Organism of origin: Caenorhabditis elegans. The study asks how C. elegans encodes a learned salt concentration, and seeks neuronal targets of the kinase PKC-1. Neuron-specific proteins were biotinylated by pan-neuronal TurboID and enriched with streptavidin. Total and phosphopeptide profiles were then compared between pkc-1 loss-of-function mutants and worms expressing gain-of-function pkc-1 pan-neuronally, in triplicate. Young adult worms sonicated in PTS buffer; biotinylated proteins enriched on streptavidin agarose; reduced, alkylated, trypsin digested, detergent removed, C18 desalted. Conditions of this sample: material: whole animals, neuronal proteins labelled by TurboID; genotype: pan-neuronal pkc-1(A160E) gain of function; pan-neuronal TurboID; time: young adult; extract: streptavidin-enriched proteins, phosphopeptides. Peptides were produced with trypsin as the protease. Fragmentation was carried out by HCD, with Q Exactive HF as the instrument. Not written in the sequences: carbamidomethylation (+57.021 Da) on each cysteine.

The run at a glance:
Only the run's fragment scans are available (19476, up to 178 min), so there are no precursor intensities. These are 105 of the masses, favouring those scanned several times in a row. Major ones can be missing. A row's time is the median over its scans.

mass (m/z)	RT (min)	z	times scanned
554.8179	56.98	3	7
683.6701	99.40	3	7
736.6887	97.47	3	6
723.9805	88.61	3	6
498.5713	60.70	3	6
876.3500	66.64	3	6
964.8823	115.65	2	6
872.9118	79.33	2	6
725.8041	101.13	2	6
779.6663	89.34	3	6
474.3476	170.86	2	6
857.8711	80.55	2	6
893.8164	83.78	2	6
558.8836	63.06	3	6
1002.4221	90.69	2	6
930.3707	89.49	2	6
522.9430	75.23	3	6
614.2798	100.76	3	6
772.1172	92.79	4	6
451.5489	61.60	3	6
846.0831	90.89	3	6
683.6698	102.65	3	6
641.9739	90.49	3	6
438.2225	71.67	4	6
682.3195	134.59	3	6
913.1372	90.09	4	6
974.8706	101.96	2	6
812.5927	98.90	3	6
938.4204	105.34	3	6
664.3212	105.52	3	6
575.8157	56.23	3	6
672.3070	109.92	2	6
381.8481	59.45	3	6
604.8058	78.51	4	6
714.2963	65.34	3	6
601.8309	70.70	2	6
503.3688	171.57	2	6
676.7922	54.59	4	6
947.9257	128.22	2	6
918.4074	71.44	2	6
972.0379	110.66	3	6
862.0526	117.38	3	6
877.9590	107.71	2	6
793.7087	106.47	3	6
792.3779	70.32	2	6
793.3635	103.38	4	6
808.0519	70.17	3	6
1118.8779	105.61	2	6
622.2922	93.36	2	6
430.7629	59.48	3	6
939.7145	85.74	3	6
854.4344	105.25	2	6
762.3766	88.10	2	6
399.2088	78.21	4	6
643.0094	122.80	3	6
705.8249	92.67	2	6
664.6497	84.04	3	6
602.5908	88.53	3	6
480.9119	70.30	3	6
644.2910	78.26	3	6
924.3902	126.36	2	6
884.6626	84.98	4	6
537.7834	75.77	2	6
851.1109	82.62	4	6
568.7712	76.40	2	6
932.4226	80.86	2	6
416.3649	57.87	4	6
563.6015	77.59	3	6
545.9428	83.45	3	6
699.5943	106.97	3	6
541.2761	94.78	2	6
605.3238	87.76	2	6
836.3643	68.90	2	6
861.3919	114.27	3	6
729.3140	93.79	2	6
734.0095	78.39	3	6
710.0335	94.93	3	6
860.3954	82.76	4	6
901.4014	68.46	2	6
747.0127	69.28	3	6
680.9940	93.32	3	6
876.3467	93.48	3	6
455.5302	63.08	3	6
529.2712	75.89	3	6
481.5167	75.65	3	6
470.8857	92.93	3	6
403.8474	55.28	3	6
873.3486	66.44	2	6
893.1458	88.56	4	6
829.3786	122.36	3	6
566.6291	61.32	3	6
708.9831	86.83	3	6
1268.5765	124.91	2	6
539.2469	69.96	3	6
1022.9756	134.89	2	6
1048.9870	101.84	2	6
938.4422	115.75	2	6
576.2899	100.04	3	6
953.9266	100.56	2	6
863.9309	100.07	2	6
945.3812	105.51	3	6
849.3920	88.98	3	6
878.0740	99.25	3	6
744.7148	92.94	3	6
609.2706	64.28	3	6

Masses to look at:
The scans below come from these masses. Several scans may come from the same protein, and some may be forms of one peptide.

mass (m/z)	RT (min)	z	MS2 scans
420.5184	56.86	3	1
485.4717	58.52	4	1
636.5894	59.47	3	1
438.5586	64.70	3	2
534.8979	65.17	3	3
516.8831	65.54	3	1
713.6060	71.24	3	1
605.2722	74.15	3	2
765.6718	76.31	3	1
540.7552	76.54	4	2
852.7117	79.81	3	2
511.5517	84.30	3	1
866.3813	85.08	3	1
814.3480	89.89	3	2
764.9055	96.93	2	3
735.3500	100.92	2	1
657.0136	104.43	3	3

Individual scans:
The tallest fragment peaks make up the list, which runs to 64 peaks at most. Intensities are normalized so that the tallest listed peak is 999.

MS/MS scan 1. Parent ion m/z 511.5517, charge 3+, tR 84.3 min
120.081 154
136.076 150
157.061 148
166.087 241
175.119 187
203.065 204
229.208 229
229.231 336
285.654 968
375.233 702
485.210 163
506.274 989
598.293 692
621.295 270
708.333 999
Peptide matches:
1) DSRGS(+79.97)LESDMSIR (prob. 0.65)
2) DS(+79.97)RGSLESDMSIR (prob. 0.35)
The site of the modification is ambiguous.
From: Protein kinase domain-containing protein (CELE_ZC581.9, A0A1N7SZF6)
Fragment ions, assuming the first: y1 (175.119), b2 (203.065), y3 (375.233), b5-H3PO4 (485.210), y4 (506.274), b6-H3PO4 (598.293), y5 (621.295), y6 (708.333)

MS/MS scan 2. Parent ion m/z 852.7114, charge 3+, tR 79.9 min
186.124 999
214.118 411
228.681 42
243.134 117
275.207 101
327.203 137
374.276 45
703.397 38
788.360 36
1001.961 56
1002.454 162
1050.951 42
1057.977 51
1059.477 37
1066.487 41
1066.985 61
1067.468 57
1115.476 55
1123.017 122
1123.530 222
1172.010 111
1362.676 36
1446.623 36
Peptide matches:
1) NVLEADEIKEEEGDS(+79.97)DEAEVKK (prob. 0.90)
From: WD repeat-containing protein 74 (CELE_T06E6.1, O45757)
Fragment ions: a2 (186.124), b2 (214.118), internal LE (243.134), y2 (275.207), b3 (327.203), y3 (374.276), y6 (703.397), y18-H3PO4(2+) (1001.961), y18(2+) (1050.951), y19-H3PO4(2+) (1066.487), y19-H3PO4(2+)+i (1066.985), y19(2+) (1115.476), y20-H3PO4(2+) (1123.017), y20(2+) (1172.010), y13-H3PO4 (1446.623)

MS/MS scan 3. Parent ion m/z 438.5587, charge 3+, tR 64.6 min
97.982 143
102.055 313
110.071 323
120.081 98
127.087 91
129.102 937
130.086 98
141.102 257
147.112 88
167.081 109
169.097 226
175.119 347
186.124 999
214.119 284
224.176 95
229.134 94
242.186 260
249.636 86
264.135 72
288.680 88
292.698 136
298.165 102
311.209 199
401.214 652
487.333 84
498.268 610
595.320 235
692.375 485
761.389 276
Peptide matches:
1) NVLKS(+79.97)PPPPER (prob. 0.99)
From: Uncharacterized protein F37A4.6 (F37A4.6, P41884)
Fragment ions: immonium E (102.055), y1 (175.119), a2 (186.124), b2 (214.119), internal LK (242.186), y4(2+) (249.636), y5(2+) (298.165), y3 (401.214), y4 (498.268), y5 (595.320), y6 (692.375), y7-H3PO4 (761.389)

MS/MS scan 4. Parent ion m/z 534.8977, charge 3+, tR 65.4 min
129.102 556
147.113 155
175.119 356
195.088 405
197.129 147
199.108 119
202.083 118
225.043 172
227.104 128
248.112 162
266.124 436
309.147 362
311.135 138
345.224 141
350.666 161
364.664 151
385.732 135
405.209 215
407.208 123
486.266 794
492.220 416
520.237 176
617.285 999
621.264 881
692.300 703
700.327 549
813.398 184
Peptide matches:
1) HGAPEEALT(+79.97)PDTER (prob. 0.99)
From: Cysteine protease atg-4.2 (atg-4.2, Q9U1N6)
Fragment ions: y1 (175.119), b2 (195.088), internal PE-CO (199.108), internal PE (227.104), b3-H2O (248.112), b3 (266.124), y5(2+) (309.147), b6(2+) (311.135), y6-H3PO4(2+) (350.666), y3 (405.209), y7-H3PO4(2+) (407.208), b5 (492.220), y4 (520.237), y5 (617.285), b6 (621.264), b7 (692.300), y6-H3PO4 (700.327)

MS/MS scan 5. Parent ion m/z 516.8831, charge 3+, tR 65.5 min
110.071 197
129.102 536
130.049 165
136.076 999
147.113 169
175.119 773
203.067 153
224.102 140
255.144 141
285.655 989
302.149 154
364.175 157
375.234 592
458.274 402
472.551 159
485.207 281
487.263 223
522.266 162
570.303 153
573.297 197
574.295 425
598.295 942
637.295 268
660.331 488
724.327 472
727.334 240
Peptide matches:
1) DSRGS(+79.97)LESDM(+15.99)SIR (prob. 0.70)
2) DS(+79.97)RGSLESDM(+15.99)SIR (prob. 0.30)
The site of the modification is ambiguous.
From: Protein kinase domain-containing protein (CELE_ZC581.9, A0A1N7SZF6)
Fragment ions, assuming the first: y1 (175.119), b2 (203.067), b7-H3PO4(2+) (364.175), y3 (375.234), y4-CH4SO (458.274), b5-H3PO4 (485.207), y4 (522.266), y5-CH4SO (573.297), b6-H3PO4 (598.295), y5 (637.295), y6-CH4SO (660.331), y6 (724.327), b7-H3PO4 (727.334)

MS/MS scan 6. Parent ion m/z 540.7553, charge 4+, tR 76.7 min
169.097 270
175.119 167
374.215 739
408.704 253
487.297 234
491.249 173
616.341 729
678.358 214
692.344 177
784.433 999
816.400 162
Peptide matches:
1) T(+79.97)NRLSFDSTHHPAELAQR (prob. 0.50)
2) TNRLS(+79.97)FDSTHHPAELAQR (prob. 0.35)
The site of the modification is ambiguous.
From: Daf-12-interacting protein 1 (din-1, G5EGK6)
Fragment ions, assuming the first: internal PA (169.097), y1 (175.119), y3 (374.215), b7-H3PO4(2+) (408.704), y4 (487.297), y5 (616.341), y7 (784.433), b7-H3PO4 (816.400)

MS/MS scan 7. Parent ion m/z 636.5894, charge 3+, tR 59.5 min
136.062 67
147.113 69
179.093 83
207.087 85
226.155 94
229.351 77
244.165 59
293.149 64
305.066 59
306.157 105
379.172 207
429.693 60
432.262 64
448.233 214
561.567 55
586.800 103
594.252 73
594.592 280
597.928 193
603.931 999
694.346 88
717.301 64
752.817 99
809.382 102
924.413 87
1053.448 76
Peptide matches:
1) S(+79.97)HVAAHGDEDDFDREK (prob. 0.99)
From: Cysteine protease atg-4.2 (atg-4.2, Q9U1N6)
Fragment ions: y1 (147.113), b2-H3PO4 (207.087), b6-H3PO4(2+) (293.149), b2 (305.066), b3-H3PO4 (306.157), b8-H3PO4(2+) (379.172), y3 (432.262), b5-H3PO4 (448.233), parent-H3PO4(3+) (603.931), y5 (694.346), y12(2+) (717.301), y13(2+) (752.817), y6 (809.382), y7 (924.413), y8 (1053.448)

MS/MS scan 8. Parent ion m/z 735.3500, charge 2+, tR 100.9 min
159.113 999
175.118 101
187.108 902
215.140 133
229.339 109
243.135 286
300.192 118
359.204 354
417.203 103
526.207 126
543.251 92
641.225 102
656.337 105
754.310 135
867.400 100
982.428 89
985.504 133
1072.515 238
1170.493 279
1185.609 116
Peptide matches:
1) SVLSTDILDS(+79.97)PSR (prob. 0.95)
From: Uncharacterized protein (CELE_K01F9.2, Q7YTL1)
Fragment ions: a2 (159.113), y1 (175.118), b2 (187.108), b3 (300.192), y3 (359.204), y4 (526.207), y5-H3PO4 (543.251), y5 (641.225), y6-H3PO4 (656.337), y6 (754.310), y7 (867.400), y8 (982.428), y9-H3PO4 (985.504), y10-H3PO4 (1072.515), y10 (1170.493), y11-H3PO4 (1185.609)

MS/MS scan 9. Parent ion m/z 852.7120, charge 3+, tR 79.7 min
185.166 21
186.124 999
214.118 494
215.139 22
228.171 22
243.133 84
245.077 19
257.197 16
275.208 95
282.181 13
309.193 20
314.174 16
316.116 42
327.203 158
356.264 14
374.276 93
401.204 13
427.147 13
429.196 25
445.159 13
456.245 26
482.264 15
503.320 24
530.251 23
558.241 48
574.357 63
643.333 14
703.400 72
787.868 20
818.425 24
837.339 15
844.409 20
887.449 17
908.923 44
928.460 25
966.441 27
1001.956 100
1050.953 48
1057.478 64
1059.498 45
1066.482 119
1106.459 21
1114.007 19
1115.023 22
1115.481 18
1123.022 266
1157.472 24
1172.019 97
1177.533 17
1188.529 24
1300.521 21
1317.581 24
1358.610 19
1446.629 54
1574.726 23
Same precursor as scan 2 and at about the same time. The peaks in common include scan 2's b2, b3, y2, y3, y6, y18(2+) and y20(2+).
Peptide matches:
1) NVLEADEIKEEEGDS(+79.97)DEAEVKK (prob. 0.99)
From: WD repeat-containing protein 74 (CELE_T06E6.1, O45757)
Fragment ions: a2 (186.124), b2 (214.118), internal LE-CO (215.139), internal VK (228.171), internal LE (243.133), internal DE (245.077), y2-H2O (257.197), y2 (275.208), b3-H2O (309.193), internal LEA (314.174), internal EAD (316.116), b3 (327.203), y3-H2O (356.264), y3 (374.276), y7-NH3(2+) (401.204), internal LEAD (429.196), internal EADE (445.159), b4 (456.245), y4 (503.320), y10-H3PO4(2+) (530.251), y5 (574.357), y6 (703.400), y14-H3PO4(2+) (787.868), y7 (818.425), y15-H3PO4(2+) (844.409), y8-H3PO4 (887.449), y16-H3PO4(2+) (908.923), y17-H3PO4(2+) (966.441), y18-H3PO4(2+) (1001.956), y18(2+) (1050.953), y10-H3PO4 (1059.498), y19-H3PO4(2+) (1066.482), y19-H2O(2+) (1106.459), y20-H3PO4(2+) (1123.022), y10 (1157.472), y20(2+) (1172.019), y11-H3PO4 (1188.529), y12-H3PO4 (1317.581), y13-H3PO4 (1446.629), y14-H3PO4 (1574.726)

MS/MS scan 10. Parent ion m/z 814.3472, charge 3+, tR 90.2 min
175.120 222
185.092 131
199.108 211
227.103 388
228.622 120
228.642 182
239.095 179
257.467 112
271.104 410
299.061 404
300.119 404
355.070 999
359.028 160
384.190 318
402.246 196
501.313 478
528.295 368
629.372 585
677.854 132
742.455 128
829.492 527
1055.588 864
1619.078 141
Peptide matches:
1) SNSICDQDS(+79.97)PSDPESLQVQVR (prob. 0.45)
2) S(+79.97)NSICDQDSPSDPESLQVQVR (prob. 0.25)
3) SNS(+79.97)ICDQDSPSDPESLQVQVR (prob. 0.20)
The site of the modification is ambiguous.
From: Uncharacterized protein (CELE_K01F9.2, Q7YTL1)
Fragment ions, assuming the first: y1 (175.120), internal PS (185.092), internal PE-CO (199.108), internal PE (227.103), b3-H2O (271.104), internal PSD (300.119), b4-H2O (384.190), y3 (402.246), y4 (501.313), y9(2+) (528.295), y5 (629.372), y12(2+) (677.854), y6 (742.455), y7 (829.492), y9 (1055.588)

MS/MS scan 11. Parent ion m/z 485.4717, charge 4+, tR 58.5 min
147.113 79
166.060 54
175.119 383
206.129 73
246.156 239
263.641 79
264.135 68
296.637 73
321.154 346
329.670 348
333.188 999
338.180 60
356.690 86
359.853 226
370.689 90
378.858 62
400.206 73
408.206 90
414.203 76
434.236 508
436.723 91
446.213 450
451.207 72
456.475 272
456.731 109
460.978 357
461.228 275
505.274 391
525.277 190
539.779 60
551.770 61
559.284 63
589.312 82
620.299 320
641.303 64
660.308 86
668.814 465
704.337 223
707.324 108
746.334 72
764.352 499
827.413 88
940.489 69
Peptide matches:
1) S(+79.97)GKRDDVSLHGSDATSAR (prob. 0.99)
From: Microtubule-actin cross-linking factor 1 (vab-10, A0A1N7SYP3)
Fragment ions: y1 (175.119), b4-H3PO4(2+) (206.129), y2 (246.156), b5-H3PO4(2+) (263.641), b6-H3PO4(2+) (321.154), y3 (333.188), internal SLH (338.180), b7-H3PO4(2+) (370.689), b8-H3PO4(2+) (414.203), y4 (434.236), y9(2+) (451.207), parent-H3PO4(4+) (460.978), parent-H3PO4(4+)+i (461.228), y5 (505.274), y6 (620.299), b6-H3PO4 (641.303), b13-H3PO4(2+) (668.814), b14-H3PO4(2+) (704.337), y7 (707.324), y8-H2O (746.334), y8 (764.352), b9-H3PO4 (940.489)

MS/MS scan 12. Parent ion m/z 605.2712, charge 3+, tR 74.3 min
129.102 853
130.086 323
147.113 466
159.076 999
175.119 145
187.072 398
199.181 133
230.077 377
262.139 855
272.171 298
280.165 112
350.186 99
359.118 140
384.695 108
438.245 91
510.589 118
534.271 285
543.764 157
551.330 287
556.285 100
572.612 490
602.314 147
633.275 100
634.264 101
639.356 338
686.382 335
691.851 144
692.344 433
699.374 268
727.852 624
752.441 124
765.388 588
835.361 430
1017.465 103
Peptide matches:
1) DAFSREEIS(+79.97)PPKDDK (prob. 0.99)
From: Uncharacterized protein ZK1098.2 (ZK1098.2, P34601)
Fragment ions: y1-H2O (129.102), y1-NH3 (130.086), y1 (147.113), a2 (159.076), b2 (187.072), y2 (262.139), y6(2+) (350.186), y7-H3PO4(2+) (384.695), parent-H3PO4(3+) (572.612), y5 (602.314), y12-H3PO4(2+) (691.851), y6 (699.374), b13-H3PO4(2+) (727.852), y13-H3PO4(2+) (765.388), b7 (835.361), b9-H3PO4 (1017.465)

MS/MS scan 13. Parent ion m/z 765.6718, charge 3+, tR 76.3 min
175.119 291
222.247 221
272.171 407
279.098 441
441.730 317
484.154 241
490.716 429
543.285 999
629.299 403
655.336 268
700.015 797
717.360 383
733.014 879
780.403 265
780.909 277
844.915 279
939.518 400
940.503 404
Peptide matches:
1) YDETEHLLAQDNRS(+79.97)PSSPR (prob. 0.65)
2) YDETEHLLAQDNRSPSS(+79.97)PR (prob. 0.20)
The site of the modification is ambiguous.
From: Voltage-dependent calcium channel type A subunit alpha-1 (unc-2, A0A1N7SYV7)
Fragment ions, assuming the first: y1 (175.119), y2 (272.171), b2 (279.098), y8-H3PO4(2+) (441.730), y8(2+) (490.716), y5 (543.285), y12-H3PO4(2+) (655.336), parent-H3PO4(3+) (733.014), y14-H3PO4(2+) (780.403), y14-H3PO4(2+)+i (780.909), y15-H3PO4(2+) (844.915)

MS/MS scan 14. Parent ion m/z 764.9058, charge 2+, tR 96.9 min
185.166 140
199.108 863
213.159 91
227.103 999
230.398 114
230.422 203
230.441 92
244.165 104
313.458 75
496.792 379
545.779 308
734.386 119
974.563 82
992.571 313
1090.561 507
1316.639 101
Peptide matches:
1) IVPEPTGTPLLS(+79.97)PK (prob. 0.85)
From: Daf-12-interacting protein 1 (din-1, G5EGK6)
Fragment ions: a2 (185.166), internal PT (199.108), b2 (213.159), internal PE (227.103), y2 (244.165), y10-H3PO4(2+) (496.792), y10(2+) (545.779), y6 (734.386), y10-H3PO4 (992.571), y10 (1090.561), y12 (1316.639)

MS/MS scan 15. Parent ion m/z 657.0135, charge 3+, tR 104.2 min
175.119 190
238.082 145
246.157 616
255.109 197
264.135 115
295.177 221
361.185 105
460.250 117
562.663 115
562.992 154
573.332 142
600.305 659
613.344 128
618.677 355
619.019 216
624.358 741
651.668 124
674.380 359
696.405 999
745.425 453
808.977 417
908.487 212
Peptide matches: not identified

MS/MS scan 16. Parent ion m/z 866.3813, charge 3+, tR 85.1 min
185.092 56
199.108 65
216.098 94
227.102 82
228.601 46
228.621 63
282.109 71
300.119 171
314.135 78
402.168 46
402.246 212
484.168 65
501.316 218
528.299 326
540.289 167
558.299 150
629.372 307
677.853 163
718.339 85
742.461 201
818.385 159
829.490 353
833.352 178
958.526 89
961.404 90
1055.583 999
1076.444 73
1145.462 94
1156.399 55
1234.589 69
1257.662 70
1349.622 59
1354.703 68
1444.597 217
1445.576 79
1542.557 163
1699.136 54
Peptide matches:
1) RSNSICDQDS(+79.97)PSDPESLQVQVR (prob. 0.99)
From: Uncharacterized protein (CELE_K01F9.2, Q7YTL1)
Fragment ions: internal PS (185.092), internal PE-CO (199.108), internal PE (227.102), internal PSD-H2O (282.109), internal PSD (300.119), internal PES (314.135), y3 (402.246), y4 (501.316), y9(2+) (528.299), b5-H2O (540.289), b5 (558.299), y5 (629.372), y12(2+) (677.853), b6 (718.339), y6 (742.461), y7 (829.490), b7 (833.352), y8 (958.526), b8 (961.404), y9 (1055.583), b9 (1076.444), b10-H3PO4 (1145.462), y11 (1257.662), y12 (1354.703), b13-H3PO4 (1444.597), b13 (1542.557)

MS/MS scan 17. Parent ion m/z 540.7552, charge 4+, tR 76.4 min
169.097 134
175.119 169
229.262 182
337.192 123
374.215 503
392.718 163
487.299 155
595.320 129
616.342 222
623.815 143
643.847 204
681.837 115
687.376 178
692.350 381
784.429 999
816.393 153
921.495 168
Peptide matches:
1) TNRLS(+79.97)FDSTHHPAELAQR (prob. 0.50)
2) T(+79.97)NRLSFDSTHHPAELAQR (prob. 0.35)
The site of the modification is ambiguous.
From: Daf-12-interacting protein 1 (din-1, G5EGK6)
Fragment ions, assuming the first: internal PA (169.097), y1 (175.119), y3 (374.215), y7(2+) (392.718), y4 (487.299), y5 (616.342), y11(2+) (623.815), y6 (687.376), y7 (784.429), b7-H3PO4 (816.393), y8 (921.495)

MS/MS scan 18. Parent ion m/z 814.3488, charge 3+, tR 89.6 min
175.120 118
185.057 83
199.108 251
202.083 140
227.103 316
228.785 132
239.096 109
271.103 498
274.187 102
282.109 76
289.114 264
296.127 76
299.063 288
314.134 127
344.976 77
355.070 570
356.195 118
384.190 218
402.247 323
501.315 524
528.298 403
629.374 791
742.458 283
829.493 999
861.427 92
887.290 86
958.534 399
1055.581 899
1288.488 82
Relative to scan 16, the neutral mass is about 156.10 Da lighter. The peaks in common include that scan's y3, y4, y5, y6, y7, y8, y9 and y9(2+).
Peptide matches:
1) SNSICDQDS(+79.97)PSDPESLQVQVR (prob. 0.85)
2) SNSICDQDSPS(+79.97)DPESLQVQVR (prob. 0.10)
The site of the modification is ambiguous.
From: Uncharacterized protein (CELE_K01F9.2, Q7YTL1)
Fragment ions, assuming the first: y1 (175.120), b2-NH3 (185.057), internal PE-CO (199.108), b2 (202.083), internal PE (227.103), b3-H2O (271.103), y2 (274.187), b3 (289.114), internal PES-H2O (296.127), internal PES (314.134), internal QVQ (356.195), b4-H2O (384.190), y3 (402.247), y4 (501.315), y9(2+) (528.298), y5 (629.374), y6 (742.458), y7 (829.493), y8 (958.534), y9 (1055.581), b12-H3PO4 (1288.488)

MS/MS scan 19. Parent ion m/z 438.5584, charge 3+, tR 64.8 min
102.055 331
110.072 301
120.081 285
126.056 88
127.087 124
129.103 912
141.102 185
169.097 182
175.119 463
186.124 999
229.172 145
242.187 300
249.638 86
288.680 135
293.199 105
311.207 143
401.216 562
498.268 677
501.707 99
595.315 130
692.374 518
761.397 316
Same precursor as scan 3 and at about the same time. Recurring here: that scan's y1, y3, y4, y4(2+), y5 and y6.
Peptide matches:
1) NVLKS(+79.97)PPPPER (prob. 0.99)
From: Uncharacterized protein F37A4.6 (F37A4.6, P41884)
Fragment ions: immonium E (102.055), y1 (175.119), a2 (186.124), internal LK (242.187), y4(2+) (249.638), y3 (401.216), y4 (498.268), y5 (595.315), y6 (692.374), y7-H3PO4 (761.397)

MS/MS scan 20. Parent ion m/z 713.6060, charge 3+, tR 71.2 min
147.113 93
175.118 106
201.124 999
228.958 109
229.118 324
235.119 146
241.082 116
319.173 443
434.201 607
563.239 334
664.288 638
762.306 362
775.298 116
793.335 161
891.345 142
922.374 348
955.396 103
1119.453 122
Peptide matches:
1) DIPHEDVS(+79.97)DEEETEDGSR (prob. 0.90)
From: Daf-12-interacting protein 1 (din-1, G5EGK6)
Fragment ions: y1 (175.118), a2 (201.124), b2 (229.118), internal PH (235.119), y3 (319.173), y4 (434.201), y5 (563.239), y6 (664.288), y7 (793.335), y8 (922.374), b10-H3PO4 (1119.453)

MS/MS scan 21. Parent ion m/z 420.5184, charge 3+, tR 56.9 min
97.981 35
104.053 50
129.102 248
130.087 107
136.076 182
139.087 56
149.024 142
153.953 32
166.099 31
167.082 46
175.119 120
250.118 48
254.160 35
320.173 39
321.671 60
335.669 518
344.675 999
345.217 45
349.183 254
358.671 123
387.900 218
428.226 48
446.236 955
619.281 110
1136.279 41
Peptide matches:
1) YRTES(+79.97)PPSSR (prob. 0.90)
From: Voltage-dependent calcium channel type A subunit alpha-1 (unc-2, A0A1N7SYV7)
Fragment ions: immonium Y (136.076), y1 (175.119), b2 (320.173), y3 (349.183), b6-H3PO4(2+) (358.671), y4-H2O (428.226), y4 (446.236), b5-H3PO4 (619.281)

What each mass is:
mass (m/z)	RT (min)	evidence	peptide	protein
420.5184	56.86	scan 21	YRTES(+79.97)PPSSR	unc-2
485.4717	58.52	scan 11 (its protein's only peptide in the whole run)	S(+79.97)GKRDDVSLHGSDATSAR	vab-10 (rests on one peptide)
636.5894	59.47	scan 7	S(+79.97)HVAAHGDEDDFDREK	atg-4.2
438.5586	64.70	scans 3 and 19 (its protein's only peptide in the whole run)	NVLKS(+79.97)PPPPER	F37A4.6 (rests on one peptide)
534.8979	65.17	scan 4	HGAPEEALT(+79.97)PDTER	atg-4.2
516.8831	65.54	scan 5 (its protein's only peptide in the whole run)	DSRGS(+79.97)LESDM(+15.99)SIR (site uncertain)	Protein kinase domain-containing protein (A0A1N7SZF6) (rests on one peptide)
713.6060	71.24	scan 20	DIPHEDVS(+79.97)DEEETEDGSR	din-1
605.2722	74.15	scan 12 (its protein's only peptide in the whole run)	DAFSREEIS(+79.97)PPKDDK	ZK1098.2 (rests on one peptide)
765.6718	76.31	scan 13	YDETEHLLAQDNRS(+79.97)PSSPR (site uncertain)	unc-2
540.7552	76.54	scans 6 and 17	TNRLS(+79.97)FDSTHHPAELAQR (site uncertain)	din-1
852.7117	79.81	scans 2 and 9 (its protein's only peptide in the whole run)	NVLEADEIKEEEGDS(+79.97)DEAEVKK	WD repeat-containing protein 74 (O45757) (rests on one peptide)
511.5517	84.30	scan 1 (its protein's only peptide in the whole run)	DSRGS(+79.97)LESDMSIR (site uncertain)	Protein kinase domain-containing protein (A0A1N7SZF6) (rests on one peptide)
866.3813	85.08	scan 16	RSNSICDQDS(+79.97)PSDPESLQVQVR	Uncharacterized protein (Q7YTL1)
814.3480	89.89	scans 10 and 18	SNSICDQDS(+79.97)PSDPESLQVQVR (site uncertain)	Uncharacterized protein (Q7YTL1)
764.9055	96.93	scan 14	IVPEPTGTPLLS(+79.97)PK	din-1
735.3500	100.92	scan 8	SVLSTDILDS(+79.97)PSR	Uncharacterized protein (Q7YTL1)
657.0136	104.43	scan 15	not assigned	-

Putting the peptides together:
- Scans 4 and 7: 2 peptides of Cysteine protease atg-4.2 (atg-4.2, Q9U1N6). These scans cover residues 42-55 and 233-248 of its 521 residues.
- Scans 6, 14, 17 and 20: 3 peptides of Daf-12-interacting protein 1 (din-1, G5EGK6). These scans cover residues 764-781, 1393-1410 and 1439-1452 of its 2407 residues.
- Scans 8, 10, 16 and 18: 3 peptides of Uncharacterized protein (CELE_K01F9.2, Q7YTL1). These scans cover residues 16-37 and 80-92 of its 259 residues.
- Scans 13 and 21: 2 peptides of Voltage-dependent calcium channel type A subunit alpha-1 (unc-2, A0A1N7SYV7). These scans cover residues 1760-1778 and 1800-1809 of its 2067 residues.